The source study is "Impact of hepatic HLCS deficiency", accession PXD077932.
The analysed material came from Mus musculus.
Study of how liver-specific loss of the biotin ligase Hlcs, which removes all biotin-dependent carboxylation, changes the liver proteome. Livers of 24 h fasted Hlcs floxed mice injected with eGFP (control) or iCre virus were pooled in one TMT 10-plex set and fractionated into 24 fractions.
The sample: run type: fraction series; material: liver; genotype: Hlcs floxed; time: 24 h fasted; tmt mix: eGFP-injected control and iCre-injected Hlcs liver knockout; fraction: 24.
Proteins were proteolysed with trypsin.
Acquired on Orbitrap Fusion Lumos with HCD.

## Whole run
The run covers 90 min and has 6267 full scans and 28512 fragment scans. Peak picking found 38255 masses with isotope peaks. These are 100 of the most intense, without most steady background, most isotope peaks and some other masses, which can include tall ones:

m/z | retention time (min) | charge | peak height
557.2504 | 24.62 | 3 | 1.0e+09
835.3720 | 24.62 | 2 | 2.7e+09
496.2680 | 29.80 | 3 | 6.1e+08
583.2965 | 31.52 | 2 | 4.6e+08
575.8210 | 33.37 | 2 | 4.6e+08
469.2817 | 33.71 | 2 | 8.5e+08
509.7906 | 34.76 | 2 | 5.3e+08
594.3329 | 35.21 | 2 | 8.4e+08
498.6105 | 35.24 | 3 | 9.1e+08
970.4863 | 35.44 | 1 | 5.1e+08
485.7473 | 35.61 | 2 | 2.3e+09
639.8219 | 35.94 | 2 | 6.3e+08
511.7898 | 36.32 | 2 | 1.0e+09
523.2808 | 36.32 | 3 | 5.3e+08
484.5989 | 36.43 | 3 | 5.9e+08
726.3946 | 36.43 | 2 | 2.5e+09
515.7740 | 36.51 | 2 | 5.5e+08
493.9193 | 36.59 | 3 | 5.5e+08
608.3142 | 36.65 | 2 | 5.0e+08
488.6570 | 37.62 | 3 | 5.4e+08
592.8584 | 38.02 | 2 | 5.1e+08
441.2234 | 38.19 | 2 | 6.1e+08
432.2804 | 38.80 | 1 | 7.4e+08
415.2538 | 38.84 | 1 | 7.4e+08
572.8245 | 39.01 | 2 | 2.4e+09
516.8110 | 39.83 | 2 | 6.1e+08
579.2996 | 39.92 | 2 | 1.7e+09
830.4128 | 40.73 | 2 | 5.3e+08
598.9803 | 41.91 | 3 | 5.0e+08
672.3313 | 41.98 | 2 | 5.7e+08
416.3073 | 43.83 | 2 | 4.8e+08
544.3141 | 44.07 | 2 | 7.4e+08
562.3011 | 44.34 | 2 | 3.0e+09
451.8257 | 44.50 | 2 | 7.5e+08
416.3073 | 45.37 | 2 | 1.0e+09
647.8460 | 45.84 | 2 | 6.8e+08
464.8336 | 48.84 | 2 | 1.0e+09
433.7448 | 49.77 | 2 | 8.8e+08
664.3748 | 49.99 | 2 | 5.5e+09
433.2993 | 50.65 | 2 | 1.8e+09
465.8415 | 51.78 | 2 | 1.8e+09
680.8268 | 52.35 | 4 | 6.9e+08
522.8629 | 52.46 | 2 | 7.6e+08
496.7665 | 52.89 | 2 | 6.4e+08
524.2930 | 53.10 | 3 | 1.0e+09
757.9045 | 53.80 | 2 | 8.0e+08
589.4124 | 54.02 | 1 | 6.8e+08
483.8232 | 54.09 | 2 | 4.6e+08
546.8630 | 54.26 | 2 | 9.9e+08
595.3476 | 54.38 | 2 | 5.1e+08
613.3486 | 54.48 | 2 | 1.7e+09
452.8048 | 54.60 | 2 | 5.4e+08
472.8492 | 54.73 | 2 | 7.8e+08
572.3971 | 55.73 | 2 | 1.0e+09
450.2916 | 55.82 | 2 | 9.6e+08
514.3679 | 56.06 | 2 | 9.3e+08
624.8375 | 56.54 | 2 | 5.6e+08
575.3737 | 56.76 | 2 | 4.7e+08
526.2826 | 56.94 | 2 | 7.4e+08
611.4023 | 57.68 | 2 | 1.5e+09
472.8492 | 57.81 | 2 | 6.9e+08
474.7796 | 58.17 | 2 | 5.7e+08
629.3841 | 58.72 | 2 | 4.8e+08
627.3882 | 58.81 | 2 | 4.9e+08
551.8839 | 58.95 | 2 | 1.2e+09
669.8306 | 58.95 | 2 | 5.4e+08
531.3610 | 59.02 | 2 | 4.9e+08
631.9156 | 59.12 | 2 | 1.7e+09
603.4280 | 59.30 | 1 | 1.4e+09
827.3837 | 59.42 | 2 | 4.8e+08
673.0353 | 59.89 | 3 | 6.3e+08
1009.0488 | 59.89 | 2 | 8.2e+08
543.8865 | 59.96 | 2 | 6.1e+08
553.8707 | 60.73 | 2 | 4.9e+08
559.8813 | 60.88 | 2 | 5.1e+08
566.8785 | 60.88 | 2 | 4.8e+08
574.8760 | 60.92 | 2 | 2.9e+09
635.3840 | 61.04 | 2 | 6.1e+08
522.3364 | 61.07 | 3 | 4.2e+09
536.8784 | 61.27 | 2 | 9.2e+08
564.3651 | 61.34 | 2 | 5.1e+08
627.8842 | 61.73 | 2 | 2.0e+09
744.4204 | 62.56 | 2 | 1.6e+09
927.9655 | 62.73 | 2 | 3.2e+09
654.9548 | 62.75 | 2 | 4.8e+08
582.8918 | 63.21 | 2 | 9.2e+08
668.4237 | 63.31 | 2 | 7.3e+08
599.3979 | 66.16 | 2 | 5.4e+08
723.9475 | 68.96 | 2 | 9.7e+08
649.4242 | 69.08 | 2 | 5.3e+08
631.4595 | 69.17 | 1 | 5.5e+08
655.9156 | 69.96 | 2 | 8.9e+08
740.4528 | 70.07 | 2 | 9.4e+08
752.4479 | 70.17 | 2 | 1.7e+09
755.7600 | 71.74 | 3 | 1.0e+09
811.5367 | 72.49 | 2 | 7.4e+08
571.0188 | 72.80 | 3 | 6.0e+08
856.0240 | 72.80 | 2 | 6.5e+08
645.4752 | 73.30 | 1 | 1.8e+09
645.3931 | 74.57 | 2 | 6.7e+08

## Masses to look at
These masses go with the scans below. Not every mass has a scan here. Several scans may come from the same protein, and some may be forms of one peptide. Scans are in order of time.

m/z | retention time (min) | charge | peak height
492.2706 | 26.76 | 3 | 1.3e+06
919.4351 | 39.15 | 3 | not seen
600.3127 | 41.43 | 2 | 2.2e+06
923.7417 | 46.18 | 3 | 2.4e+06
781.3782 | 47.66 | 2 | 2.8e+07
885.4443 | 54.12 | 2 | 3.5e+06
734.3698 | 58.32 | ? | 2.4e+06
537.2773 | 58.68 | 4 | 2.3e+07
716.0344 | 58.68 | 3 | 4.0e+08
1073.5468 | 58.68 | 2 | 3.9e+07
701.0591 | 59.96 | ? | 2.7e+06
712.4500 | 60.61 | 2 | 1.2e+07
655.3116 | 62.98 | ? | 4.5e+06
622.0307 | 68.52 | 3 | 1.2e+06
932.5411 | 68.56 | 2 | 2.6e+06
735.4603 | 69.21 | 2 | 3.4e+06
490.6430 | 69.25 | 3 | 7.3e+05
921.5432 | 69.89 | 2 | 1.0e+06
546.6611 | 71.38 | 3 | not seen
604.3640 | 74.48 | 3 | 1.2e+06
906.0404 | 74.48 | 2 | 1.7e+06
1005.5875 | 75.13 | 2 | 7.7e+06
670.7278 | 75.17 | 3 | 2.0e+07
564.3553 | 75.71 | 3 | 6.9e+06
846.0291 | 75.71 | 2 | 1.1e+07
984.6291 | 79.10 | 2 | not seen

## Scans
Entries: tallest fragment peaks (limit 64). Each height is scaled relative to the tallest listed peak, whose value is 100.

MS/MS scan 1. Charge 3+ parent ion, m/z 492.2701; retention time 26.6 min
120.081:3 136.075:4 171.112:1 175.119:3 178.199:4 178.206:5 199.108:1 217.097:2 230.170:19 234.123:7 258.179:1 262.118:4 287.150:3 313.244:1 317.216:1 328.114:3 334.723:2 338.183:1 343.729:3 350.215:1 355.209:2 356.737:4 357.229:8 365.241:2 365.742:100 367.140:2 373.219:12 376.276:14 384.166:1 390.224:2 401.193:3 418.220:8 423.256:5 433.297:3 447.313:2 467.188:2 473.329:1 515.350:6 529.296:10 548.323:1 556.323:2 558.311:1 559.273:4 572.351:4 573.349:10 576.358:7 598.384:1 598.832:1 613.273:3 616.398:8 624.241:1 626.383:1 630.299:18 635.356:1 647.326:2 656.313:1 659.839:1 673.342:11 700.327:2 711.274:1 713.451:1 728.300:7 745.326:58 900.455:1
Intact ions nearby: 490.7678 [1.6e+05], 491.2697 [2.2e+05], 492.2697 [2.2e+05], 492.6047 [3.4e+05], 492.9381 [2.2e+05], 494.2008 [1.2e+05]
Best candidate: NFRPDDPTRK(tmt) [confident]
Source protein: Dynamin-2 (Dnm2, P39054)
Fragment annotation:
120.081 3 imm F
136.075 4 unknown
171.112 1 int PT-CO
175.119 3 unknown
178.199 4 unknown
178.206 5 unknown
199.108 1 int PT
217.097 2 unknown
230.170 19 cleaved tag
234.123 7 a2
258.179 1 y2-NH3++
262.118 4 b2
287.150 3 unknown
313.244 1 unknown
317.216 1 y3++
328.114 3 int PDD
334.723 2 unknown
338.183 1 unknown
343.729 3 unknown
350.215 1 unknown
355.209 2 int PTR
356.737 4 y4-H2O++
357.229 8 y4-NH3++
365.241 2 unknown
365.742 100 y4++
367.140 2 unknown
373.219 12 unknown
376.276 14 y1
384.166 1 unknown
390.224 2 a3
401.193 3 b3-NH3
418.220 8 b3
423.256 5 y5++
433.297 3 unknown
447.313 2 unknown
467.188 2 unknown
473.329 1 unknown
515.350 6 y2-NH3
529.296 10 y7++
548.323 1 unknown
556.323 2 unknown
558.311 1 unknown
559.273 4 unknown
572.351 4 unknown
573.349 10 unknown
576.358 7 unknown
598.384 1 unknown
598.832 1 y8-NH3++
613.273 3 b5-NH3
616.398 8 y3-NH3
624.241 1 unknown
626.383 1 unknown
630.299 18 b5
635.356 1 unknown
647.326 2 unknown
656.313 1 unknown
659.839 1 unknown
673.342 11 unknown
700.327 2 unknown
711.274 1 unknown
713.451 1 y4-NH3
728.300 7 b6-NH3
745.326 58 b6
900.455 1 unknown

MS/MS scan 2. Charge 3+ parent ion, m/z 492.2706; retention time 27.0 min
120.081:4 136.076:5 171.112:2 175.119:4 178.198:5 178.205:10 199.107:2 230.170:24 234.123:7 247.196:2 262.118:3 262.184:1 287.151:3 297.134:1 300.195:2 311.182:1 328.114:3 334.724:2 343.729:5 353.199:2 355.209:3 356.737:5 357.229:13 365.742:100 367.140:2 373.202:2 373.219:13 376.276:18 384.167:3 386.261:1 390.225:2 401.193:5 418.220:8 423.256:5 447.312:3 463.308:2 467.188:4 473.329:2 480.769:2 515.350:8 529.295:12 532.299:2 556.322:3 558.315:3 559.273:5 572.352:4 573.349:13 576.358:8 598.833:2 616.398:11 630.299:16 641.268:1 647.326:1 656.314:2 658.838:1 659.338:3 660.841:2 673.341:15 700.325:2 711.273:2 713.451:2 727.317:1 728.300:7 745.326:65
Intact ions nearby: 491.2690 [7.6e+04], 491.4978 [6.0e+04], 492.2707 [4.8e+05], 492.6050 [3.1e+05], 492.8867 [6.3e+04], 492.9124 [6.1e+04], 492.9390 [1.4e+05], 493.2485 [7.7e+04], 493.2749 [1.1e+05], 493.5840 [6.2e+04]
The same precursor as scan 1 and at about the same time. Shared peaks include scan 1's b2, b3, b5, b6, y1, y4++, y5++ and y7++.
Best candidate: NFRPDDPTRK(tmt) [confident]
Source protein: Dynamin-2 (Dnm2, P39054)
Fragment annotation:
120.081 4 imm F
136.076 5 unknown
171.112 2 int PT-CO
175.119 4 unknown
178.198 5 unknown
178.205 10 unknown
199.107 2 int PT
230.170 24 cleaved tag
234.123 7 a2
247.196 2 unknown
262.118 3 b2
262.184 1 unknown
287.151 3 unknown
297.134 1 unknown
300.195 2 unknown
311.182 1 unknown
328.114 3 int PDD
334.724 2 unknown
343.729 5 unknown
353.199 2 y7+++
355.209 3 int PTR
356.737 5 y4-H2O++
357.229 13 y4-NH3++
365.742 100 y4++
367.140 2 unknown
373.202 2 unknown
373.219 13 unknown
376.276 18 y1
384.167 3 unknown
386.261 1 unknown
390.225 2 a3
401.193 5 b3-NH3
418.220 8 b3
423.256 5 y5++
447.312 3 unknown
463.308 2 unknown
467.188 4 unknown
473.329 2 unknown
480.769 2 y6++
515.350 8 y2-NH3
529.295 12 y7++
532.299 2 unknown
556.322 3 unknown
558.315 3 unknown
559.273 5 unknown
572.352 4 unknown
573.349 13 unknown
576.358 8 unknown
598.833 2 y8-NH3++
616.398 11 y3-NH3
630.299 16 b5
641.268 1 unknown
647.326 1 unknown
656.314 2 unknown
658.838 1 unknown
659.338 3 unknown
660.841 2 unknown
673.341 15 unknown
700.325 2 unknown
711.273 2 unknown
713.451 2 y4-NH3
727.317 1 b6-H2O
728.300 7 b6-NH3
745.326 65 b6

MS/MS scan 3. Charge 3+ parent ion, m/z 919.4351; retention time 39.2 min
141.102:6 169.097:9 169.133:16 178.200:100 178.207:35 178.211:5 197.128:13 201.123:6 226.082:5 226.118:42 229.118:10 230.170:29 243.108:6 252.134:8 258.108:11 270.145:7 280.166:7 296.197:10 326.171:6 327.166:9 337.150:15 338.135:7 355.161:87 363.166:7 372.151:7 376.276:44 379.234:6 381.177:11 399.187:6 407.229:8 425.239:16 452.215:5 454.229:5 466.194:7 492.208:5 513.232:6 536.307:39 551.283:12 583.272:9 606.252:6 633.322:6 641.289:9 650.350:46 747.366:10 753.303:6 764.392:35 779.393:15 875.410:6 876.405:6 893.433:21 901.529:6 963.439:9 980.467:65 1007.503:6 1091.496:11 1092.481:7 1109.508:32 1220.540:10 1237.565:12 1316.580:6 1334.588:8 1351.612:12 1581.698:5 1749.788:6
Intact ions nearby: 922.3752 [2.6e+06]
Best candidate: VEPQEPVVEPATENQESENNC(cam)K(tmt) [confident]
Source protein: Protein PRRC2C (Prrc2c, Q3TLH4)
Fragment annotation:
141.102 6 int PA-CO
169.097 9 int PA
169.133 16 int PV-CO
178.200 100 unknown
178.207 35 unknown
178.211 5 unknown
197.128 13 int PV
201.123 6 a2
226.082 5 unknown
226.118 42 int PQ
229.118 10 b2
230.170 29 cleaved tag
243.108 6 int NQ
252.134 8 int PAT-H2O
258.108 11 int QE
270.145 7 int PAT
280.166 7 unknown
296.197 10 int PVV
326.171 6 b3
327.166 9 unknown
337.150 15 int EPQ-H2O
338.135 7 unknown
355.161 87 int EPQ
363.166 7 unknown
372.151 7 int ENQ
376.276 44 y1
379.234 6 unknown
381.177 11 unknown
399.187 6 int EPAT
407.229 8 unknown
425.239 16 int EPVV
452.215 5 int PQEP
454.229 5 b4
466.194 7 unknown
492.208 5 unknown
513.232 6 int PATEN
536.307 39 y2
551.283 12 int PQEPV
583.272 9 b5
606.252 6 unknown
633.322 6 y3-NH3
641.289 9 int PATENQ
650.350 46 y3
747.366 10 y4-NH3
753.303 6 unknown
764.392 35 y4
779.393 15 b7
875.410 6 unknown
876.405 6 y5-NH3
893.433 21 y5
901.529 6 unknown
963.439 9 y6-NH3
980.467 65 y6
1007.503 6 b9
1091.496 11 y7-H2O
1092.481 7 y7-NH3
1109.508 32 y7
1220.540 10 y8-NH3
1237.565 12 y8
1316.580 6 unknown
1334.588 8 y9-NH3
1351.612 12 y9
1581.698 5 y11
1749.788 6 y13

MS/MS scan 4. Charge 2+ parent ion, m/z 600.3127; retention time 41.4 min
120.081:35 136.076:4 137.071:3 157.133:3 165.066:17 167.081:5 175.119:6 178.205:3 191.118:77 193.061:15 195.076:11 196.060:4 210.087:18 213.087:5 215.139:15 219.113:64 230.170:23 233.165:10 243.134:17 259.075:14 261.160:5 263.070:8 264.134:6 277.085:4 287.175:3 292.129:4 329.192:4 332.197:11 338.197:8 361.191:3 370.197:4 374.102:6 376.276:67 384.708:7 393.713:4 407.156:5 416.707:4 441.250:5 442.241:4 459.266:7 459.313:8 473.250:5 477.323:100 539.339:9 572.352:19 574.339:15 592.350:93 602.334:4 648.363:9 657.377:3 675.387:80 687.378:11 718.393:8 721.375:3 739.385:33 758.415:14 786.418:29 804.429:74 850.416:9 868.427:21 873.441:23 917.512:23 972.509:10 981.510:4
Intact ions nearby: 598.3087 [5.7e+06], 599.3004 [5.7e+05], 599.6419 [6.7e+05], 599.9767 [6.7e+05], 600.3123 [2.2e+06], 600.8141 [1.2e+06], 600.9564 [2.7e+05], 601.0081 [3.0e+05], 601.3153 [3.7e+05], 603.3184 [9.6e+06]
Best candidate: AFLEM(ox)DTK(tmt) [confident]
Source protein: Alpha-mannosidase 2 (Man2a1, P27046)
Fragment annotation:
120.081 35 imm F
136.076 4 unknown
137.071 3 unknown
157.133 3 unknown
165.066 17 unknown
167.081 5 unknown
175.119 6 unknown
178.205 3 unknown
191.118 77 a2
193.061 15 unknown
195.076 11 unknown
196.060 4 unknown
210.087 18 unknown
213.087 5 unknown
215.139 15 int LE-CO
219.113 64 b2
230.170 23 cleaved tag
233.165 10 int FL-CO
243.134 17 int LE
259.075 14 int EM(ox)-H2O
261.160 5 int FL
263.070 8 int M(ox)D
264.134 6 unknown
277.085 4 int EM(ox)
287.175 3 unknown
292.129 4 unknown
329.192 4 unknown
332.197 11 b3
338.197 8 y4-CH4SO++
361.191 3 y4-H2O++
370.197 4 y4++
374.102 6 unknown
376.276 67 y1
384.708 7 unknown
393.713 4 unknown
407.156 5 unknown
416.707 4 unknown
441.250 5 unknown
442.241 4 unknown
459.266 7 unknown
459.313 8 y2-H2O
473.250 5 unknown
477.323 100 y2
539.339 9 unknown
572.352 19 unknown
574.339 15 y3-H2O
592.350 93 y3
602.334 4 unknown
648.363 9 unknown
657.377 3 unknown
675.387 80 y4-CH4SO
687.378 11 unknown
718.393 8 unknown
721.375 3 y4-H2O
739.385 33 y4
758.415 14 unknown
786.418 29 unknown
804.429 74 y5-CH4SO
850.416 9 y5-H2O
868.427 21 y5
873.441 23 unknown
917.512 23 y6-CH4SO
972.509 10 unknown
981.510 4 y6

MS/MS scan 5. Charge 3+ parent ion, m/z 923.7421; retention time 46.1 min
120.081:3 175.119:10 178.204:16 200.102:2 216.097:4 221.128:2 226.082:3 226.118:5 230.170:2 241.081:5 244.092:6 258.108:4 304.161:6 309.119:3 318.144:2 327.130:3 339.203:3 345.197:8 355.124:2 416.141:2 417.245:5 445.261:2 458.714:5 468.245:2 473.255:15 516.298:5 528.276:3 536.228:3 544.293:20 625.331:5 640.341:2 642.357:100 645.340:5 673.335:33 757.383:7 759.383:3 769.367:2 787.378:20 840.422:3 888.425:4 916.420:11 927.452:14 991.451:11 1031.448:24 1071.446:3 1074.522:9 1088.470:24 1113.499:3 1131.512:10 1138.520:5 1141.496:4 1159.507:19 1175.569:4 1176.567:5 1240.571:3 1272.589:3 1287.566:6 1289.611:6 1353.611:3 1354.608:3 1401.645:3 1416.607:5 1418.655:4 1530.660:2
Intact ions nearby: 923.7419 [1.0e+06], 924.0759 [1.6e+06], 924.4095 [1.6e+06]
Best candidate: (tmt)-DQAENEDGAQENTFSM(ox)DPQLER [confident]
Source protein: Dynamin-2 (Dnm2, P39054)
Fragment annotation:
120.081 3 imm F
175.119 10 y1
178.204 16 unknown
200.102 2 int QA
216.097 4 int NT
221.128 2 unknown
226.082 3 int EN-H2O
226.118 5 int PQ
230.170 2 cleaved tag
241.081 5 unknown
244.092 6 int EN
258.108 4 int QE
304.161 6 y2
309.119 3 unknown
318.144 2 unknown
327.130 3 unknown
339.203 3 int PQL
345.197 8 b1
355.124 2 unknown
416.141 2 int NEDG
417.245 5 y3
445.261 2 a2
458.714 5 unknown
468.245 2 int PQLE
473.255 15 b2
516.298 5 a3
528.276 3 y4-NH3
536.228 3 unknown
544.293 20 b3
625.331 5 y5-NH3
640.341 2 unknown
642.357 100 y5
645.340 5 a4
673.335 33 b4
757.383 7 y6
759.383 3 a5
769.367 2 b5-H2O
787.378 20 b5
840.422 3 y7-CH4SO
888.425 4 a6
916.420 11 b6
927.452 14 y8-CH4SO
991.451 11 y8
1031.448 24 b7
1071.446 3 b8-NH3
1074.522 9 y9-CH4SO
1088.470 24 b8
1113.499 3 unknown
1131.512 10 a9
1138.520 5 y9
1141.496 4 b9-H2O
1159.507 19 b9
1175.569 4 y10-CH4SO
1176.567 5 y10-CH4SO M+1
1240.571 3 unknown
1272.589 3 unknown
1287.566 6 b10
1289.611 6 y11-CH4SO
1353.611 3 y11
1354.608 3 y11 M+1
1401.645 3 unknown
1416.607 5 b11
1418.655 4 y12-CH4SO
1530.660 2 b12

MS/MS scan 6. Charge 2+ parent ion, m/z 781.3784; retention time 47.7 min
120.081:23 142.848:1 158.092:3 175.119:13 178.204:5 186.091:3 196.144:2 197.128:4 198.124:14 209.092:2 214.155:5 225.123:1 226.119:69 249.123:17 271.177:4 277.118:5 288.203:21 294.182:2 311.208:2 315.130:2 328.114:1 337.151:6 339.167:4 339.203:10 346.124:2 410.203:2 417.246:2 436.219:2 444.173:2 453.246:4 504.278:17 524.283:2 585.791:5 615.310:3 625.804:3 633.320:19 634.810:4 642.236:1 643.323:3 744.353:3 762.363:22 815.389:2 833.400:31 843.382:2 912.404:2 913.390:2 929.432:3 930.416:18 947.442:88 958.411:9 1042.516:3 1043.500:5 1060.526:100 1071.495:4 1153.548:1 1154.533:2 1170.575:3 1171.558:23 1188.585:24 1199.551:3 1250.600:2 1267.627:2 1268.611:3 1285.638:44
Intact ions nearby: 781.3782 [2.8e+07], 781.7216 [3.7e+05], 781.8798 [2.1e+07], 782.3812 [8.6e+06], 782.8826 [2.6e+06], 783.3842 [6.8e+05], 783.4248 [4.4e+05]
Best candidate: FEPQINAEESEIR [confident]
Source protein: Glycerol kinase (Gk, Q64516)
Fragment annotation:
120.081 23 imm F
142.848 1 unknown
158.092 3 y1-NH3
175.119 13 y1
178.204 5 unknown
186.091 3 unknown
196.144 2 unknown
197.128 4 unknown
198.124 14 int PQ-CO
209.092 2 unknown
214.155 5 unknown
225.123 1 unknown
226.119 69 int PQ
249.123 17 a2
271.177 4 y2-NH3
277.118 5 b2
288.203 21 y2
294.182 2 unknown
311.208 2 unknown
315.130 2 int NAE
328.114 1 int EES-H2O
337.151 6 unknown
339.167 4 unknown
339.203 10 int PQI
346.124 2 int EES
410.203 2 unknown
417.246 2 y3
436.219 2 unknown
444.173 2 int NAEE
453.246 4 int PQIN
504.278 17 y4
524.283 2 int PQINA
585.791 5 y10-H2O++
615.310 3 b5
625.804 3 unknown
633.320 19 y5
634.810 4 y11-NH3++
642.236 1 unknown
643.323 3 y11++
744.353 3 y6-H2O
762.363 22 y6
815.389 2 y7-H2O
833.400 31 y7
843.382 2 unknown
912.404 2 b8-NH3
913.390 2 unknown
929.432 3 b8
930.416 18 y8-NH3
947.442 88 y8
958.411 9 unknown
1042.516 3 y9-H2O
1043.500 5 y9-NH3
1060.526 100 y9
1071.495 4 unknown
1153.548 1 unknown
1154.533 2 unknown
1170.575 3 y10-H2O
1171.558 23 y10-NH3
1188.585 24 y10
1199.551 3 unknown
1250.600 2 unknown
1267.627 2 y11-H2O
1268.611 3 y11-NH3
1285.638 44 y11

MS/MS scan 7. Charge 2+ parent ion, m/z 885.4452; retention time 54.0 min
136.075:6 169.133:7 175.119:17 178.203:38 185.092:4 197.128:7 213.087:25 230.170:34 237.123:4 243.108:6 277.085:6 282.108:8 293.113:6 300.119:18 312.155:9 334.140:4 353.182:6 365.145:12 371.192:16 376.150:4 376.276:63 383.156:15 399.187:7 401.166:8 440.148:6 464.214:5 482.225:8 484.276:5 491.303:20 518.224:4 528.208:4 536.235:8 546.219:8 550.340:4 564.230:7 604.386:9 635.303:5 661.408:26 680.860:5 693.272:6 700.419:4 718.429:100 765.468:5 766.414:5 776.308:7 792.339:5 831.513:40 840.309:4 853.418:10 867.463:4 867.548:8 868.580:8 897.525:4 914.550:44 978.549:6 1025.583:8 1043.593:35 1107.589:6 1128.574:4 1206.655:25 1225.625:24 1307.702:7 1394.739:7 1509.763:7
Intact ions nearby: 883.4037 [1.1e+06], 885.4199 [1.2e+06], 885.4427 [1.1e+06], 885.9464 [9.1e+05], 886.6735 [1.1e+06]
Best candidate: VPDSTYEM(ox)IGGLDK(tmt) [confident]
Source protein: 26S proteasome regulatory subunit 8 (Psmc5, P62196)
Fragment annotation:
136.075 6 imm Y
169.133 7 a2
175.119 17 unknown
178.203 38 unknown
185.092 4 unknown
197.128 7 b2
213.087 25 unknown
230.170 34 cleaved tag
237.123 4 unknown
243.108 6 unknown
277.085 6 unknown
282.108 8 int PDS-H2O
293.113 6 unknown
300.119 18 int PDS
312.155 9 b3
334.140 4 unknown
353.182 6 unknown
365.145 12 unknown
371.192 16 a4
376.150 4 unknown
376.276 63 y1
383.156 15 unknown
399.187 7 b4
401.166 8 int PDST
440.148 6 int YEM(ox)
464.214 5 unknown
482.225 8 b5-H2O
484.276 5 unknown
491.303 20 y2
518.224 4 unknown
528.208 4 unknown
536.235 8 unknown
546.219 8 unknown
550.340 4 unknown
564.230 7 int PDSTY
604.386 9 y3
635.303 5 unknown
661.408 26 y4
680.860 5 unknown
693.272 6 int PDSTYE
700.419 4 y5-H2O
718.429 100 y5
765.468 5 unknown
766.414 5 unknown
776.308 7 unknown
792.339 5 b7
831.513 40 y6
840.309 4 unknown
853.418 10 unknown
867.463 4 unknown
867.548 8 unknown
868.580 8 unknown
897.525 4 unknown
914.550 44 y7-CH4SO
978.549 6 y7
1025.583 8 unknown
1043.593 35 y8-CH4SO
1107.589 6 y8
1128.574 4 unknown
1206.655 25 y9-CH4SO
1225.625 24 unknown
1307.702 7 y10-CH4SO
1394.739 7 y11-CH4SO
1509.763 7 y12-CH4SO

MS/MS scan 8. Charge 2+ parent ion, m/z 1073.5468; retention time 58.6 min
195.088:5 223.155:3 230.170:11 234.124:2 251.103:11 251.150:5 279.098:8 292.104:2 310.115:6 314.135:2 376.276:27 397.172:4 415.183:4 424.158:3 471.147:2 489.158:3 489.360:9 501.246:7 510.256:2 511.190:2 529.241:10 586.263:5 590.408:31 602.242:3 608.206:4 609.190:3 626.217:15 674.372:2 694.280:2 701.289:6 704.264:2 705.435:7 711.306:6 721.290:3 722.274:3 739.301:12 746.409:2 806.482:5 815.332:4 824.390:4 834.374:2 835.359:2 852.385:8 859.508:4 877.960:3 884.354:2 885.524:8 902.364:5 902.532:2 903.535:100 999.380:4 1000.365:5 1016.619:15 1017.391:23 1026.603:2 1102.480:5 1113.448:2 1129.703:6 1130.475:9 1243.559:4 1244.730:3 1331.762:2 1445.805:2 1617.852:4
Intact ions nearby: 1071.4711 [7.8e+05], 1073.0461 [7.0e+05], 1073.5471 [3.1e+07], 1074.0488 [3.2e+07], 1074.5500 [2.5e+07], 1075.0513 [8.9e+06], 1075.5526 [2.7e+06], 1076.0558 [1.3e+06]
Best candidate: DYLHGDNSDIIPTDTIK(tmt) [confident]
Source protein: Uricase (Uox, P25688)
Fragment annotation:
195.088 5 int HG
223.155 3 int LH-CO
230.170 11 cleaved tag
234.124 2 unknown
251.103 11 a2
251.150 5 int LH
279.098 8 b2
292.104 2 unknown
310.115 6 int HGD
314.135 2 int PTD
376.276 27 y1
397.172 4 unknown
415.183 4 int PTDT
424.158 3 int HGDN
471.147 2 unknown
489.158 3 unknown
489.360 9 y2
501.246 7 a4
510.256 2 unknown
511.190 2 unknown
529.241 10 b4
586.263 5 b5
590.408 31 y3
602.242 3 unknown
608.206 4 unknown
609.190 3 unknown
626.217 15 unknown
674.372 2 unknown
694.280 2 unknown
701.289 6 b6
704.264 2 unknown
705.435 7 y4
711.306 6 unknown
721.290 3 unknown
722.274 3 unknown
739.301 12 unknown
746.409 2 unknown
806.482 5 y5
815.332 4 b7
824.390 4 unknown
834.374 2 unknown
835.359 2 unknown
852.385 8 unknown
859.508 4 unknown
877.960 3 y14++
884.354 2 b8-H2O
885.524 8 y6-H2O
902.364 5 b8
902.532 2 unknown
903.535 100 y6
999.380 4 b9-H2O
1000.365 5 b9-NH3
1016.619 15 y7
1017.391 23 b9
1026.603 2 unknown
1102.480 5 a10
1113.448 2 b10-NH3
1129.703 6 y8
1130.475 9 b10
1243.559 4 b11
1244.730 3 y9
1331.762 2 y10
1445.805 2 y11
1617.852 4 y13

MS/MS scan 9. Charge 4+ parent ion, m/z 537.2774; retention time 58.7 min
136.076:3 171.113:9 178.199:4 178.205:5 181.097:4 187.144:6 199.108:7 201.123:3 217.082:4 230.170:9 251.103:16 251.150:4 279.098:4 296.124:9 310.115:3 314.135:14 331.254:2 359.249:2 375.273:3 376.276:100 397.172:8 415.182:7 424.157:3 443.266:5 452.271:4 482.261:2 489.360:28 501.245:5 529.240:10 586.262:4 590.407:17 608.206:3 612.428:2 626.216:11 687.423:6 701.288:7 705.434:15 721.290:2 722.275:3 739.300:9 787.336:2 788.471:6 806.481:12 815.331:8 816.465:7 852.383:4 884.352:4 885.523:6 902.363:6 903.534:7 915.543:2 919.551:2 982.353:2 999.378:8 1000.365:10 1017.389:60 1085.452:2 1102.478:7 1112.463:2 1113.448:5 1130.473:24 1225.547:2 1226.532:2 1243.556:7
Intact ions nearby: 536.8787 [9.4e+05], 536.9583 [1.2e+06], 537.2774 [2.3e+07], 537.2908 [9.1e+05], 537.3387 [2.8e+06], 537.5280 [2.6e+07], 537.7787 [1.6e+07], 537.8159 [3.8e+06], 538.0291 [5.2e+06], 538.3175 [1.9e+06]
The same neutral mass as scan 8, in a different charge state and at about the same time. Shared peaks include scan 8's b10, b11, y1, y2, y3, y4, y5 and y6.
Best candidate: DYLHGDNSDIIPTDTIK(tmt) [confident]
Source protein: Uricase (Uox, P25688)
Fragment annotation:
136.076 3 imm Y
171.113 9 int PT-CO
178.199 4 unknown
178.205 5 unknown
181.097 4 int PT-H2O
187.144 6 unknown
199.108 7 int PT
201.123 3 unknown
217.082 4 int TD
230.170 9 cleaved tag
251.103 16 a2
251.150 4 int LH
279.098 4 b2
296.124 9 int PTD-H2O
310.115 3 int HGD
314.135 14 int PTD
331.254 2 unknown
359.249 2 y1-NH3
375.273 3 unknown
376.276 100 y1
397.172 8 unknown
415.182 7 int PTDT
424.157 3 int HGDN
443.266 5 y6-H2O++
452.271 4 y6++
482.261 2 unknown
489.360 28 y2
501.245 5 a4
529.240 10 b4
586.262 4 b5
590.407 17 y3
608.206 3 unknown
612.428 2 unknown
626.216 11 unknown
687.423 6 y4-H2O
701.288 7 b6
705.434 15 y4
721.290 2 unknown
722.275 3 unknown
739.300 9 unknown
787.336 2 a7
788.471 6 y5-H2O
806.481 12 y5
815.331 8 b7
816.465 7 unknown
852.383 4 unknown
884.352 4 b8-H2O
885.523 6 y6-H2O
902.363 6 b8
903.534 7 y6
915.543 2 unknown
919.551 2 unknown
982.353 2 unknown
999.378 8 b9-H2O
1000.365 10 b9-NH3
1017.389 60 b9
1085.452 2 unknown
1102.478 7 a10
1112.463 2 b10-H2O
1113.448 5 b10-NH3
1130.473 24 b10
1225.547 2 b11-H2O
1226.532 2 b11-NH3
1243.556 7 b11

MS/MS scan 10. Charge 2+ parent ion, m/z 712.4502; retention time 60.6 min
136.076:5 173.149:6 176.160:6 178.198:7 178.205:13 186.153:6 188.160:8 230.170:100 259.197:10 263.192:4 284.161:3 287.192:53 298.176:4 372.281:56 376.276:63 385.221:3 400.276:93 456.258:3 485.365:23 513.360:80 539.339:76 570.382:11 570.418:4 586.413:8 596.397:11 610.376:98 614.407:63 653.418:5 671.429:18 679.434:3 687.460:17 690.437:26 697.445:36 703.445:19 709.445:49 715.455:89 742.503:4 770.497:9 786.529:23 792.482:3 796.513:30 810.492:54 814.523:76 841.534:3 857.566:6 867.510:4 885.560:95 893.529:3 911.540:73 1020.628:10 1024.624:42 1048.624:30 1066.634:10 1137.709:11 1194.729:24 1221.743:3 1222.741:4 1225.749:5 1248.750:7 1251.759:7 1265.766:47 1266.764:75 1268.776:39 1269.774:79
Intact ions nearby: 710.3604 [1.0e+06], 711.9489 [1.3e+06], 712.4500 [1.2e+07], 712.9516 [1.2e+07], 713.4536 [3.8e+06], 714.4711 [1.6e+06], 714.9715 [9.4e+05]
Best candidate: (tmt)-GLLTTVAYK(tmt) [confident]
Source protein: Glycerol kinase (Gk, Q64516)
Fragment annotation:
136.076 5 imm Y
173.149 6 unknown
176.160 6 unknown
178.198 7 unknown
178.205 13 unknown
186.153 6 unknown
188.160 8 unknown
230.170 100 cleaved tag
259.197 10 a1
263.192 4 unknown
284.161 3 unknown
287.192 53 b1
298.176 4 unknown
372.281 56 a2
376.276 63 y1
385.221 3 unknown
400.276 93 b2
456.258 3 unknown
485.365 23 a3
513.360 80 b3
539.339 76 y2
570.382 11 unknown
570.418 4 unknown
586.413 8 a4
596.397 11 b4-H2O
610.376 98 y3
614.407 63 b4
653.418 5 unknown
671.429 18 unknown
679.434 3 unknown
687.460 17 a5
690.437 26 unknown
697.445 36 b5-H2O
703.445 19 precursor-H2O++
709.445 49 y4
715.455 89 b5
742.503 4 unknown
770.497 9 unknown
786.529 23 a6
792.482 3 y5-H2O
796.513 30 b6-H2O
810.492 54 y5
814.523 76 b6
841.534 3 unknown
857.566 6 a7
867.510 4 unknown
885.560 95 b7
893.529 3 y6-H2O
911.540 73 y6
1020.628 10 a8
1024.624 42 y7
1048.624 30 b8
1066.634 10 unknown
1137.709 11 y8
1194.729 24 unknown
1221.743 3 unknown
1222.741 4 unknown
1225.749 5 unknown
1248.750 7 unknown
1251.759 7 unknown
1265.766 47 unknown
1266.764 75 unknown
1268.776 39 unknown
1269.774 79 unknown

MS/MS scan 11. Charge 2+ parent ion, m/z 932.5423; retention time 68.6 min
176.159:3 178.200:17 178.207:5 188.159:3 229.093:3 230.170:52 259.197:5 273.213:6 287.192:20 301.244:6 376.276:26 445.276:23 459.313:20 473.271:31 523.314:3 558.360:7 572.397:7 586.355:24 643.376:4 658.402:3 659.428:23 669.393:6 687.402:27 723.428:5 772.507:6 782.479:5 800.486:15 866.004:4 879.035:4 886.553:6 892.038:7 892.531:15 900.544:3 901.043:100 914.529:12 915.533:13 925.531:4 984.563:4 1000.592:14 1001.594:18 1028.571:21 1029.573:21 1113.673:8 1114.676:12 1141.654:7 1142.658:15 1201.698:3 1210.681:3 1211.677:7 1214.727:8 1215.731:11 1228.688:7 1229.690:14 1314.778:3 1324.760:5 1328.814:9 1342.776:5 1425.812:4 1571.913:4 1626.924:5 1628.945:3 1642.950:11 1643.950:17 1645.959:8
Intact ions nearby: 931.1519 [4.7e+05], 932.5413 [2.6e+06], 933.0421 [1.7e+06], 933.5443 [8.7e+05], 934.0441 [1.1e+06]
Best candidate: (tmt)-GWLTINNISLM(ox)K(tmt) [confident]
Source protein: Dynamin-2 (Dnm2, P39054)
Fragment annotation:
176.159 3 unknown
178.200 17 unknown
178.207 5 unknown
188.159 3 unknown
229.093 3 unknown
230.170 52 cleaved tag
259.197 5 a1
273.213 6 unknown
287.192 20 b1
301.244 6 unknown
376.276 26 y1
445.276 23 a2
459.313 20 y2-CH4SO
473.271 31 b2
523.314 3 y2
558.360 7 a3
572.397 7 y3-CH4SO
586.355 24 b3
643.376 4 unknown
658.402 3 unknown
659.428 23 y4-CH4SO
669.393 6 b4-H2O
687.402 27 b4
723.428 5 y4
772.507 6 unknown
782.479 5 b5-H2O
800.486 15 b5
866.004 4 unknown
879.035 4 unknown
886.553 6 y6-CH4SO
892.038 7 unknown
892.531 15 unknown
900.544 3 precursor-CH4SO++
901.043 100 unknown
914.529 12 b6
915.533 13 b6 M+1
925.531 4 unknown
984.563 4 unknown
1000.592 14 y7-CH4SO
1001.594 18 y7-CH4SO M+1
1028.571 21 b7
1029.573 21 b7 M+1
1113.673 8 unknown
1114.676 12 unknown
1141.654 7 b8
1142.658 15 unknown
1201.698 3 unknown
1210.681 3 b9-H2O
1211.677 7 unknown
1214.727 8 y9-CH4SO
1215.731 11 y9-CH4SO M+1
1228.688 7 b9
1229.690 14 unknown
1314.778 3 unknown
1324.760 5 unknown
1328.814 9 unknown
1342.776 5 unknown
1425.812 4 unknown
1571.913 4 unknown
1626.924 5 unknown
1628.945 3 unknown
1642.950 11 unknown
1643.950 17 unknown
1645.959 8 unknown

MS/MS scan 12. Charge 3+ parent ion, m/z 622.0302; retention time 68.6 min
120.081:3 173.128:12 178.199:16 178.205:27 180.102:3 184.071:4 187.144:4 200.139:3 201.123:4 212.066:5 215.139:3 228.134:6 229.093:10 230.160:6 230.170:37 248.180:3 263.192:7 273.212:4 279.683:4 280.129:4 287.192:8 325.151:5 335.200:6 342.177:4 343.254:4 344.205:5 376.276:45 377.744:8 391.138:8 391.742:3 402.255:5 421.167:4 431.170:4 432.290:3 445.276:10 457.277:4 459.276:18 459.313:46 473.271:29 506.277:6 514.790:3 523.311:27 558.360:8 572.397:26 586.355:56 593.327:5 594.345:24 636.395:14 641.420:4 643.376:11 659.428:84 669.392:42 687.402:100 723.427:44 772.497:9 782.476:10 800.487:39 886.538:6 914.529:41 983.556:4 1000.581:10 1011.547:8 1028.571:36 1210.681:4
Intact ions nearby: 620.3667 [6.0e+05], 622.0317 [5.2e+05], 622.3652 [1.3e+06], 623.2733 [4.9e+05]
Same neutral mass as scan 11, at another charge and at about the same time. The peaks in common include scan 11's b3, b4, b5, b6, b7, y1, y2 and y4.
Best candidate: (tmt)-GWLTINNISLM(ox)K(tmt) [confident]
Source protein: Dynamin-2 (Dnm2, P39054)
Fragment annotation:
120.081 3 unknown
173.128 12 int IS-CO
178.199 16 unknown
178.205 27 unknown
180.102 3 unknown
184.071 4 unknown
187.144 4 int LT-CO
200.139 3 int IN-CO
201.123 4 int IS
212.066 5 unknown
215.139 3 int LT
228.134 6 int IN
229.093 10 int NN
230.160 6 unknown
230.170 37 cleaved tag
248.180 3 unknown
263.192 7 unknown
273.212 4 unknown
279.683 4 unknown
280.129 4 unknown
287.192 8 b1
325.151 5 unknown
335.200 6 unknown
342.177 4 int INN
343.254 4 unknown
344.205 5 unknown
376.276 45 y1
377.744 8 unknown
391.138 8 unknown
391.742 3 unknown
402.255 5 unknown
421.167 4 unknown
431.170 4 unknown
432.290 3 unknown
445.276 10 a2
457.277 4 unknown
459.276 18 unknown
459.313 46 y2-CH4SO
473.271 29 b2
506.277 6 unknown
514.790 3 unknown
523.311 27 y2
558.360 8 a3
572.397 26 y3-CH4SO
586.355 56 b3
593.327 5 unknown
594.345 24 unknown
636.395 14 y3
641.420 4 unknown
643.376 11 unknown
659.428 84 y4-CH4SO
669.392 42 b4-H2O
687.402 100 b4
723.427 44 y4
772.497 9 a5
782.476 10 b5-H2O
800.487 39 b5
886.538 6 a6
914.529 41 b6
983.556 4 unknown
1000.581 10 a7
1011.547 8 b7-NH3
1028.571 36 b7
1210.681 4 b9-H2O

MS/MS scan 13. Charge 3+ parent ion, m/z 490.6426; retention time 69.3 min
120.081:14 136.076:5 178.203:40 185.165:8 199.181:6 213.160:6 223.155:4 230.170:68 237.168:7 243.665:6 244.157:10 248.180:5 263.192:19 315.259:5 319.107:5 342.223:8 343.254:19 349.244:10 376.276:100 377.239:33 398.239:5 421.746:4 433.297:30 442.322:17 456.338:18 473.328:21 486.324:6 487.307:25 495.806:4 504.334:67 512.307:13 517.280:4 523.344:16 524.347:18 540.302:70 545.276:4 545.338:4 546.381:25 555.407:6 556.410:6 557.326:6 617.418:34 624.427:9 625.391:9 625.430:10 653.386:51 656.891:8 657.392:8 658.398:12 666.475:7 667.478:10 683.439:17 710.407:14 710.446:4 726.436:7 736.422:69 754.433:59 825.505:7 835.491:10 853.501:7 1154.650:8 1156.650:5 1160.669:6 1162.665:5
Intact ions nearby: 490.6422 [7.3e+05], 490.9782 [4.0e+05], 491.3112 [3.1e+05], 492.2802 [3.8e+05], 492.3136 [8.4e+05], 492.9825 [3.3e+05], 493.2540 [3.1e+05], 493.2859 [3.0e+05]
Best candidate: (tmt)-FYLTVLQK(tmt) [confident]
Source protein: Xanthine dehydrogenase/oxidase (Xdh, Q00519)
Fragment annotation:
120.081 14 imm F
136.076 5 imm Y
178.203 40 unknown
185.165 8 int VL-CO
199.181 6 unknown
213.160 6 int VL
223.155 4 unknown
230.170 68 cleaved tag
237.168 7 unknown
243.665 6 unknown
244.157 10 y2-NH3++
248.180 5 unknown
263.192 19 unknown
315.259 5 unknown
319.107 5 unknown
342.223 8 unknown
343.254 19 unknown
349.244 10 a1
376.276 100 y1
377.239 33 b1
398.239 5 unknown
421.746 4 unknown
433.297 30 unknown
442.322 17 unknown
456.338 18 unknown
473.328 21 unknown
486.324 6 y2-H2O
487.307 25 y2-NH3
495.806 4 unknown
504.334 67 y2
512.307 13 a2
517.280 4 unknown
523.344 16 unknown
524.347 18 unknown
540.302 70 b2
545.276 4 unknown
545.338 4 unknown
546.381 25 unknown
555.407 6 unknown
556.410 6 unknown
557.326 6 unknown
617.418 34 y3
624.427 9 unknown
625.391 9 a3
625.430 10 unknown
653.386 51 b3
656.891 8 unknown
657.392 8 unknown
658.398 12 unknown
666.475 7 unknown
667.478 10 unknown
683.439 17 unknown
710.407 14 unknown
710.446 4 unknown
726.436 7 a4
736.422 69 b4-H2O
754.433 59 b4
825.505 7 a5
835.491 10 b5-H2O
853.501 7 b5
1154.650 8 unknown
1156.650 5 unknown
1160.669 6 unknown
1162.665 5 unknown

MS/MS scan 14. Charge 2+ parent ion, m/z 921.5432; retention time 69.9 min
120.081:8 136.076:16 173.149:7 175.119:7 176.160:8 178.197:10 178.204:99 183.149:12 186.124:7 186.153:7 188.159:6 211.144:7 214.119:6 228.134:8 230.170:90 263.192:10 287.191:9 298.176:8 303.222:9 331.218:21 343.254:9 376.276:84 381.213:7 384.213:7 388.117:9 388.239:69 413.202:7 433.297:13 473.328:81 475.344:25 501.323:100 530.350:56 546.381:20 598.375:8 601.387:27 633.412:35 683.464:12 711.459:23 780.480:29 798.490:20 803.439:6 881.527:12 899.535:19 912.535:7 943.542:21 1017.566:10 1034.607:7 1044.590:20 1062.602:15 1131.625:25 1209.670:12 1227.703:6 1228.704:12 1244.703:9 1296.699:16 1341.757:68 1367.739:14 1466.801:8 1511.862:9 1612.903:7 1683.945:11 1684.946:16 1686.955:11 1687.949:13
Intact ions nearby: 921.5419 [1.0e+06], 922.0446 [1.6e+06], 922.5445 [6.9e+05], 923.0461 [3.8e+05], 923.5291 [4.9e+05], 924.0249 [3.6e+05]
Best candidate: (tmt)-TGLPLSTYFSAVK(tmt) [fairly confident]
Source protein: Glycerol kinase (Gk, Q64516) (or a close relative)
Fragment annotation:
120.081 8 imm F
136.076 16 imm Y
173.149 7 unknown
175.119 7 unknown
176.160 8 unknown
178.197 10 unknown
178.204 99 unknown
183.149 12 int LP-CO
186.124 7 unknown
186.153 7 unknown
188.159 6 unknown
211.144 7 int LP
214.119 6 unknown
228.134 8 unknown
230.170 90 cleaved tag
263.192 10 unknown
287.191 9 unknown
298.176 8 int PLS
303.222 9 a1
331.218 21 b1
343.254 9 unknown
376.276 84 y1
381.213 7 unknown
384.213 7 unknown
388.117 9 unknown
388.239 69 b2
413.202 7 unknown
433.297 13 unknown
473.328 81 a3
475.344 25 y2
501.323 100 b3
530.350 56 unknown
546.381 20 y3
598.375 8 b4
601.387 27 unknown
633.412 35 y4
683.464 12 a5
711.459 23 b5
780.480 29 y5
798.490 20 b6
803.439 6 unknown
881.527 12 b7-H2O
899.535 19 b7
912.535 7 precursor-H2O++
943.542 21 y6
1017.566 10 unknown
1034.607 7 a8
1044.590 20 y7
1062.602 15 b8
1131.625 25 y8
1209.670 12 b9
1227.703 6 unknown
1228.704 12 unknown
1244.703 9 y9
1296.699 16 b10
1341.757 68 y10
1367.739 14 b11
1466.801 8 b12
1511.862 9 y12
1612.903 7 unknown
1683.945 11 unknown
1684.946 16 unknown
1686.955 11 unknown
1687.949 13 unknown

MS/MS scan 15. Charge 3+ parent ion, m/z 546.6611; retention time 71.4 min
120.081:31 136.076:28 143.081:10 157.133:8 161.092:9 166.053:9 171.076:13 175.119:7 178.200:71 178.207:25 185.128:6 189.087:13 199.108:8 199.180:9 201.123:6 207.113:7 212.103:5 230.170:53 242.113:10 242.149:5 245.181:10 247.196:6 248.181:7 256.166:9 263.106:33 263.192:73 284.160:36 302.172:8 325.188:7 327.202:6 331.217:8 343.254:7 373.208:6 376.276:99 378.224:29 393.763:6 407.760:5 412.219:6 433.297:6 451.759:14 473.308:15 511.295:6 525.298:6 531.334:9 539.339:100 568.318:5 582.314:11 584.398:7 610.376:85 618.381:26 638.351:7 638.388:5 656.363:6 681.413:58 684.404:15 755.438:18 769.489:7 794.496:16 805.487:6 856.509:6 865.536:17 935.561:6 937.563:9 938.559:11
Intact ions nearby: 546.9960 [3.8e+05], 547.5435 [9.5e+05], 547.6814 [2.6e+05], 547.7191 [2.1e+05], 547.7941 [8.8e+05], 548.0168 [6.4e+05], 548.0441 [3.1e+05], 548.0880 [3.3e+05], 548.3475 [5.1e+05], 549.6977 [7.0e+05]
Best candidate: STLISTAVALAAYK(tmt) [confident]
Source protein: Xanthine dehydrogenase/oxidase (Xdh, Q00519)
Fragment annotation:
120.081 31 unknown
136.076 28 imm Y
143.081 10 int AA
157.133 8 int AL-CO
161.092 9 a2
166.053 9 unknown
171.076 13 b2-H2O
175.119 7 unknown
178.200 71 unknown
178.207 25 unknown
185.128 6 int AL
189.087 13 b2
199.108 8 unknown
199.180 9 unknown
201.123 6 int IS
207.113 7 unknown
212.103 5 unknown
230.170 53 cleaved tag
242.113 10 unknown
242.149 5 int AVA
245.181 10 unknown
247.196 6 unknown
248.181 7 unknown
256.166 9 int ALA
263.106 33 unknown
263.192 73 unknown
284.160 36 b3-H2O
302.172 8 b3
325.188 7 unknown
327.202 6 int ALAA
331.217 8 unknown
343.254 7 unknown
373.208 6 int ISTA
376.276 99 y1
378.224 29 unknown
393.763 6 unknown
407.760 5 unknown
412.219 6 unknown
433.297 6 unknown
451.759 14 unknown
473.308 15 unknown
511.295 6 unknown
525.298 6 unknown
531.334 9 unknown
539.339 100 y2
568.318 5 unknown
582.314 11 unknown
584.398 7 unknown
610.376 85 y3
618.381 26 unknown
638.351 7 unknown
638.388 5 unknown
656.363 6 b7-H2O
681.413 58 y4
684.404 15 unknown
755.438 18 unknown
769.489 7 unknown
794.496 16 y5
805.487 6 unknown
856.509 6 unknown
865.536 17 y6
935.561 6 unknown
937.563 9 unknown
938.559 11 unknown

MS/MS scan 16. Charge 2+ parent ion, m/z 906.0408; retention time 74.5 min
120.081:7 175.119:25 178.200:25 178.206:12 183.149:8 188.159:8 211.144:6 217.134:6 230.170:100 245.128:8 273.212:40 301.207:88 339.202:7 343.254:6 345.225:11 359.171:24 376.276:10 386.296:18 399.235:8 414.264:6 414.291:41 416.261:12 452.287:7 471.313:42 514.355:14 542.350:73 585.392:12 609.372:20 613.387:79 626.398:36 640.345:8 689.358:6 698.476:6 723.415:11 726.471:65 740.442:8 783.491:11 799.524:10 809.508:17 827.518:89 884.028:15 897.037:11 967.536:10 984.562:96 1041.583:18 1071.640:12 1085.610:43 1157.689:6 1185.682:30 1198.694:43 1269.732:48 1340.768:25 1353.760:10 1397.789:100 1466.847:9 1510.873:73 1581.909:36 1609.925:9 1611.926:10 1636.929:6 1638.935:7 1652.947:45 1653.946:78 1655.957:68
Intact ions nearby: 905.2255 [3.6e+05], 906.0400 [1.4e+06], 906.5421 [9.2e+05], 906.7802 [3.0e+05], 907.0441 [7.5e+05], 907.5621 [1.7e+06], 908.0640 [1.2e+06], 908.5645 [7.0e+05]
Best candidate: (tmt)-ALGAALTPFNPLAGLR [confident]
Source protein: 1-acylglycerol-3-phosphate O-acyltransferase ABHD5 (Abhd5, Q9DBL9)
Fragment annotation:
120.081 7 imm F
175.119 25 y1
178.200 25 unknown
178.206 12 unknown
183.149 8 int PL-CO
188.159 8 unknown
211.144 6 int PL
217.134 6 int PF-CO
230.170 100 cleaved tag
245.128 8 int PF
273.212 40 a1
301.207 88 b1
339.202 7 int PLAG
343.254 6 unknown
345.225 11 y3
359.171 24 int PFN
376.276 10 unknown
386.296 18 a2
399.235 8 y4-NH3
414.264 6 unknown
414.291 41 b2
416.261 12 y4
452.287 7 int PLAGL
471.313 42 b3
514.355 14 a4
542.350 73 b4
585.392 12 a5
609.372 20 y6-NH3
613.387 79 b5
626.398 36 y6
640.345 8 int PFNPLA
689.358 6 unknown
698.476 6 a6
723.415 11 y7-NH3
726.471 65 b6
740.442 8 y7
783.491 11 unknown
799.524 10 a7
809.508 17 b7-H2O
827.518 89 b7
884.028 15 unknown
897.037 11 precursor-H2O++
967.536 10 y9-NH3
984.562 96 y9
1041.583 18 unknown
1071.640 12 b9
1085.610 43 y10
1157.689 6 a10
1185.682 30 b10
1198.694 43 y11
1269.732 48 y12
1340.768 25 y13
1353.760 10 unknown
1397.789 100 y14
1466.847 9 b13
1510.873 73 y15
1581.909 36 unknown
1609.925 9 unknown
1611.926 10 unknown
1636.929 6 unknown
1638.935 7 unknown
1652.947 45 unknown
1653.946 78 unknown
1655.957 68 unknown

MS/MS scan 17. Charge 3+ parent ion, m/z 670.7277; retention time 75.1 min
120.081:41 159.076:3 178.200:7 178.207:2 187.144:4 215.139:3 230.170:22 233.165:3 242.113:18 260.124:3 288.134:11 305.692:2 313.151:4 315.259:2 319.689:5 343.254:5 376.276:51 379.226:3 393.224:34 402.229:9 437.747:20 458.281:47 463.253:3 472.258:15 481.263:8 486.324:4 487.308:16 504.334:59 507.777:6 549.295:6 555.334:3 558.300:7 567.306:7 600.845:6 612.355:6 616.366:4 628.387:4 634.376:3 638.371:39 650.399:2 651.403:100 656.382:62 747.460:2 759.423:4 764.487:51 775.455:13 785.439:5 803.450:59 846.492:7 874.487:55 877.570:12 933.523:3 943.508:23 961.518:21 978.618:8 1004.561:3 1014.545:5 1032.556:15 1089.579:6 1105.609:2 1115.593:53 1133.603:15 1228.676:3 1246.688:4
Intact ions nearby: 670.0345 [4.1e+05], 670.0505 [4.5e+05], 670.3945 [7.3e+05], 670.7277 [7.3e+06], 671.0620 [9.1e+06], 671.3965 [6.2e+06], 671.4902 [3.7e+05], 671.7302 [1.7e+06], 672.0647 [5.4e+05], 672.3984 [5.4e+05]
Best candidate: (tmt)-LDPTFASATLLFQK(tmt) [confident]
Source protein: Xanthine dehydrogenase/oxidase (Xdh, Q00519)
Fragment annotation:
120.081 41 imm F
159.076 3 int AS
178.200 7 unknown
178.207 2 unknown
187.144 4 int TL-CO
215.139 3 int TL
230.170 22 cleaved tag
233.165 3 unknown
242.113 18 int SAT-H2O
260.124 3 int SAT
288.134 11 unknown
305.692 2 unknown
313.151 4 unknown
315.259 2 a1
319.689 5 unknown
343.254 5 b1
376.276 51 y1
379.226 3 unknown
393.224 34 unknown
402.229 9 unknown
437.747 20 unknown
458.281 47 b2
463.253 3 unknown
472.258 15 unknown
481.263 8 unknown
486.324 4 y2-H2O
487.308 16 y2-NH3
504.334 59 y2
507.777 6 unknown
549.295 6 unknown
555.334 3 b3
558.300 7 unknown
567.306 7 unknown
600.845 6 unknown
612.355 6 unknown
616.366 4 unknown
628.387 4 a4
634.376 3 y3-NH3
638.371 39 b4-H2O
650.399 2 unknown
651.403 100 y3
656.382 62 b4
747.460 2 y4-NH3
759.423 4 unknown
764.487 51 y4
775.455 13 a5
785.439 5 b5-H2O
803.450 59 b5
846.492 7 a6
874.487 55 b6
877.570 12 y5
933.523 3 a7
943.508 23 b7-H2O
961.518 21 b7
978.618 8 y6
1004.561 3 a8
1014.545 5 b8-H2O
1032.556 15 b8
1089.579 6 unknown
1105.609 2 a9
1115.593 53 b9-H2O
1133.603 15 b9
1228.676 3 b10-H2O
1246.688 4 b10

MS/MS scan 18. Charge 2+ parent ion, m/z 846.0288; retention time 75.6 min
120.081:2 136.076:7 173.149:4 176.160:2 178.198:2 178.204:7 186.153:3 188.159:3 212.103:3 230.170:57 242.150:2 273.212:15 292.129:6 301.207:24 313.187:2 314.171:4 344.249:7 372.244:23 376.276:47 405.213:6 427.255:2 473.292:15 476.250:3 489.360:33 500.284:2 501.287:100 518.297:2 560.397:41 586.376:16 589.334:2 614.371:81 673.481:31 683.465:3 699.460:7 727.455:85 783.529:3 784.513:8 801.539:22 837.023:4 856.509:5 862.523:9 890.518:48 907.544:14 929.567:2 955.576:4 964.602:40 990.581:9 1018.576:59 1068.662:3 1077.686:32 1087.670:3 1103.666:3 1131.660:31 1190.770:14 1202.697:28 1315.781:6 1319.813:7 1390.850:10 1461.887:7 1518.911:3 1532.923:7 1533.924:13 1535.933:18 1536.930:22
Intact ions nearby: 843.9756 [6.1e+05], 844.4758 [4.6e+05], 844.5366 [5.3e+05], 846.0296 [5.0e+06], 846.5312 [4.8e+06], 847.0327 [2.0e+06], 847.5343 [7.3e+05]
Best candidate: (tmt)-AAEILYQLALK(tmt) [confident]
Source protein: Alpha-mannosidase 2 (Man2a1, P27046)
Fragment annotation:
120.081 2 unknown
136.076 7 imm Y
173.149 4 unknown
176.160 2 unknown
178.198 2 unknown
178.204 7 unknown
186.153 3 unknown
188.159 3 unknown
212.103 3 unknown
230.170 57 cleaved tag
242.150 2 int QL
273.212 15 a1
292.129 6 int YQ
301.207 24 b1
313.187 2 int QLA
314.171 4 int AEI
344.249 7 a2
372.244 23 b2
376.276 47 y1
405.213 6 int LYQ
427.255 2 int AEIL
473.292 15 a3
476.250 3 int YQLA
489.360 33 y2
500.284 2 unknown
501.287 100 b3
518.297 2 int ILYQ
560.397 41 y3
586.376 16 a4
589.334 2 unknown
614.371 81 b4
673.481 31 y4
683.465 3 unknown
699.460 7 a5
727.455 85 b5
783.529 3 unknown
784.513 8 y5-NH3
801.539 22 y5
837.023 4 precursor-H2O++
856.509 5 unknown
862.523 9 a6
890.518 48 b6
907.544 14 unknown
929.567 2 unknown
955.576 4 unknown
964.602 40 y6
990.581 9 a7
1018.576 59 b7
1068.662 3 unknown
1077.686 32 y7
1087.670 3 unknown
1103.666 3 a8
1131.660 31 b8
1190.770 14 y8
1202.697 28 b9
1315.781 6 b10
1319.813 7 y9
1390.850 10 y10
1461.887 7 unknown
1518.911 3 unknown
1532.923 7 unknown
1533.924 13 unknown
1535.933 18 unknown
1536.930 22 unknown

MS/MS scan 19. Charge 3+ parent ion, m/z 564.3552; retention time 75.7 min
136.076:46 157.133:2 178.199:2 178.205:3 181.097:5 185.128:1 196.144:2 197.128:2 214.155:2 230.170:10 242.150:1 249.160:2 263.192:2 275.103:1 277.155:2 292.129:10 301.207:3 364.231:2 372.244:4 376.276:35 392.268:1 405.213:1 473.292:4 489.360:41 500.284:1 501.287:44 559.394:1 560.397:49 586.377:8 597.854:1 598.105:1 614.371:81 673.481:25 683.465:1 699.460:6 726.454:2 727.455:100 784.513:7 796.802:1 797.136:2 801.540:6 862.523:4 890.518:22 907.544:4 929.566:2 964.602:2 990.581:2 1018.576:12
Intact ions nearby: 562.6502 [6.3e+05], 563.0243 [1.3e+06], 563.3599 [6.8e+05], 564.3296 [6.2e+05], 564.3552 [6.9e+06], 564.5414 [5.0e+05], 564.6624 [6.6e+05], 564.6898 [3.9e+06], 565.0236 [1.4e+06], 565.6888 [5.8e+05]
The same neutral mass as scan 18, at another charge and at about the same time. The peaks in common include scan 18's b6, b7, y1, y2, y3, y4, y5 and y6.
Best candidate: (tmt)-AAEILYQLALK(tmt) [confident]
Source protein: Alpha-mannosidase 2 (Man2a1, P27046)
Fragment annotation:
136.076 46 imm Y
157.133 2 int LA-CO
178.199 2 unknown
178.205 3 unknown
181.097 5 unknown
185.128 1 int LA
196.144 2 unknown
197.128 2 unknown
214.155 2 int QL-CO
230.170 10 cleaved tag
242.150 1 int QL
249.160 2 int LY-CO
263.192 2 unknown
275.103 1 unknown
277.155 2 int LY
292.129 10 int YQ
301.207 3 b1
364.231 2 unknown
372.244 4 b2
376.276 35 y1
392.268 1 unknown
405.213 1 int LYQ
473.292 4 a3
489.360 41 y2
500.284 1 unknown
501.287 44 b3
559.394 1 unknown
560.397 49 y3
586.377 8 a4
597.854 1 unknown
598.105 1 unknown
614.371 81 b4
673.481 25 y4
683.465 1 unknown
699.460 6 a5
726.454 2 unknown
727.455 100 b5
784.513 7 y5-NH3
796.802 1 unknown
797.136 2 unknown
801.540 6 y5
862.523 4 a6
890.518 22 b6
907.544 4 unknown
929.566 2 unknown
964.602 2 y6
990.581 2 a7
1018.576 12 b7

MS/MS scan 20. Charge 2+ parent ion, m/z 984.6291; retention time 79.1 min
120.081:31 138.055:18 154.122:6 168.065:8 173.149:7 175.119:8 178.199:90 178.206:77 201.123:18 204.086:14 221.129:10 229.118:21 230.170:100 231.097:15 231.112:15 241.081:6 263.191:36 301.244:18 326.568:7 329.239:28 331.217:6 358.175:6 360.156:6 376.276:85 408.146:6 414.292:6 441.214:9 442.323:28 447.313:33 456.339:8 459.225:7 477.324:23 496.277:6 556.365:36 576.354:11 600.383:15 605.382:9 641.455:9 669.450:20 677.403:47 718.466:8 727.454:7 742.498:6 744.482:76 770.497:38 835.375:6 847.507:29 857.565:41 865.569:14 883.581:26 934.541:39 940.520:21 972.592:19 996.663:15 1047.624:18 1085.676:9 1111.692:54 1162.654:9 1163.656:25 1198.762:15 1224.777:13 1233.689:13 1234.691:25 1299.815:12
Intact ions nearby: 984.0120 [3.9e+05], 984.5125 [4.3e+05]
Best candidate: (tmt)-VLNLTLIDLPGITK(tmt) [confident]
Source protein: Dynamin-2 (Dnm2, P39054) (or a close relative)
Fragment annotation:
120.081 31 unknown
138.055 18 unknown
154.122 6 unknown
168.065 8 unknown
173.149 7 unknown
175.119 8 unknown
178.199 90 unknown
178.206 77 unknown
201.123 18 unknown
204.086 14 unknown
221.129 10 unknown
229.118 21 unknown
230.170 100 cleaved tag
231.097 15 unknown
231.112 15 unknown
241.081 6 unknown
263.191 36 unknown
301.244 18 a1
326.568 7 unknown
329.239 28 b1
331.217 6 unknown
358.175 6 unknown
360.156 6 unknown
376.276 85 y1
408.146 6 unknown
414.292 6 unknown
441.214 9 unknown
442.323 28 b2
447.313 33 unknown
456.339 8 unknown
459.225 7 unknown
477.324 23 y2
496.277 6 unknown
556.365 36 b3
576.354 11 unknown
600.383 15 unknown
605.382 9 unknown
641.455 9 a4
669.450 20 b4
677.403 47 unknown
718.466 8 unknown
727.454 7 y5-NH3
742.498 6 a5
744.482 76 y5
770.497 38 b5
835.375 6 unknown
847.507 29 unknown
857.565 41 y6
865.569 14 b6-H2O
883.581 26 b6
934.541 39 unknown
940.520 21 unknown
972.592 19 y7
996.663 15 b7
1047.624 18 unknown
1085.676 9 y8
1111.692 54 b8
1162.654 9 unknown
1163.656 25 unknown
1198.762 15 y9
1224.777 13 b9
1233.689 13 unknown
1234.691 25 unknown
1299.815 12 y10

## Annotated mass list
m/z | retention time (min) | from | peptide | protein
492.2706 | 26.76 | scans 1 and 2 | NFRPDDPTRK(tmt) | Dnm2
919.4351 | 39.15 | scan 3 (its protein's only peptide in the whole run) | VEPQEPVVEPATENQESENNC(cam)K(tmt) | Prrc2c (rests on one peptide)
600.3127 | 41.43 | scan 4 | AFLEM(ox)DTK(tmt) | Man2a1
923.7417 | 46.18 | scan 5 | (tmt)-DQAENEDGAQENTFSM(ox)DPQLER | Dnm2
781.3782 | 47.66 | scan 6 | FEPQINAEESEIR | Gk
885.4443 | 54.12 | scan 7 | VPDSTYEM(ox)IGGLDK(tmt) | Psmc5
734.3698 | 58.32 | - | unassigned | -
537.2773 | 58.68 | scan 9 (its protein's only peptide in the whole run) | DYLHGDNSDIIPTDTIK(tmt) | Uox (rests on one peptide)
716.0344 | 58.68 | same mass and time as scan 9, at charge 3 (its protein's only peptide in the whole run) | DYLHGDNSDIIPTDTIK(tmt) | Uox (rests on one peptide)
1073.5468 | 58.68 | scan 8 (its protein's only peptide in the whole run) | DYLHGDNSDIIPTDTIK(tmt) | Uox (rests on one peptide)
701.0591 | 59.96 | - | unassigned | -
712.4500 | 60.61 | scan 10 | (tmt)-GLLTTVAYK(tmt) | Gk
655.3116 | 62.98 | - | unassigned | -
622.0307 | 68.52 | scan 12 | (tmt)-GWLTINNISLM(ox)K(tmt) | Dnm2
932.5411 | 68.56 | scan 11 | (tmt)-GWLTINNISLM(ox)K(tmt) | Dnm2
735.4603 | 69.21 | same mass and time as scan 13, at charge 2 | (tmt)-FYLTVLQK(tmt) | Xdh
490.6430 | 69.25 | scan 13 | (tmt)-FYLTVLQK(tmt) | Xdh
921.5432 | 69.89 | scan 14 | (tmt)-TGLPLSTYFSAVK(tmt) | Gk (or a close relative)
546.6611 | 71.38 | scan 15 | STLISTAVALAAYK(tmt) | Xdh
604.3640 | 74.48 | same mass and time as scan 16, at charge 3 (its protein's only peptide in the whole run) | (tmt)-ALGAALTPFNPLAGLR | Abhd5 (rests on one peptide)
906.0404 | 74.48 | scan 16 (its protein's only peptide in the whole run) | (tmt)-ALGAALTPFNPLAGLR | Abhd5 (rests on one peptide)
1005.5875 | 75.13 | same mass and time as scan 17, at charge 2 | (tmt)-LDPTFASATLLFQK(tmt) | Xdh
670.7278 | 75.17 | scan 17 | (tmt)-LDPTFASATLLFQK(tmt) | Xdh
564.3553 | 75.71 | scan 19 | (tmt)-AAEILYQLALK(tmt) | Man2a1
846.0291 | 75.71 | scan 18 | (tmt)-AAEILYQLALK(tmt) | Man2a1
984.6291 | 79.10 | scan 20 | (tmt)-VLNLTLIDLPGITK(tmt) | Dnm2 (or a close relative)

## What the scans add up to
- Scans 1, 2, 5, 11, 12 and 20: 4 peptides of Dynamin-2 (Dnm2, P39054). These scans cover residues 129-142, 316-325, 524-535 and 630-651 of its 870 residues. 1 of the peptides could also come from a close relative.
- Scans 4, 18 and 19: 2 peptides of Alpha-mannosidase 2 (Man2a1, P27046). These scans cover residues 526-536 and 620-627 of its 1150 residues.
- Scans 6, 10 and 14: 3 peptides of Glycerol kinase (Gk, Q64516). These scans cover residues 141-153, 305-313 and 493-505 of its 559 residues. 1 of the peptides could also come from a close relative.
- Scans 13, 15 and 17: 3 peptides of Xanthine dehydrogenase/oxidase (Xdh, Q00519). These scans cover residues 521-528, 541-554 and 808-821 of its 1335 residues.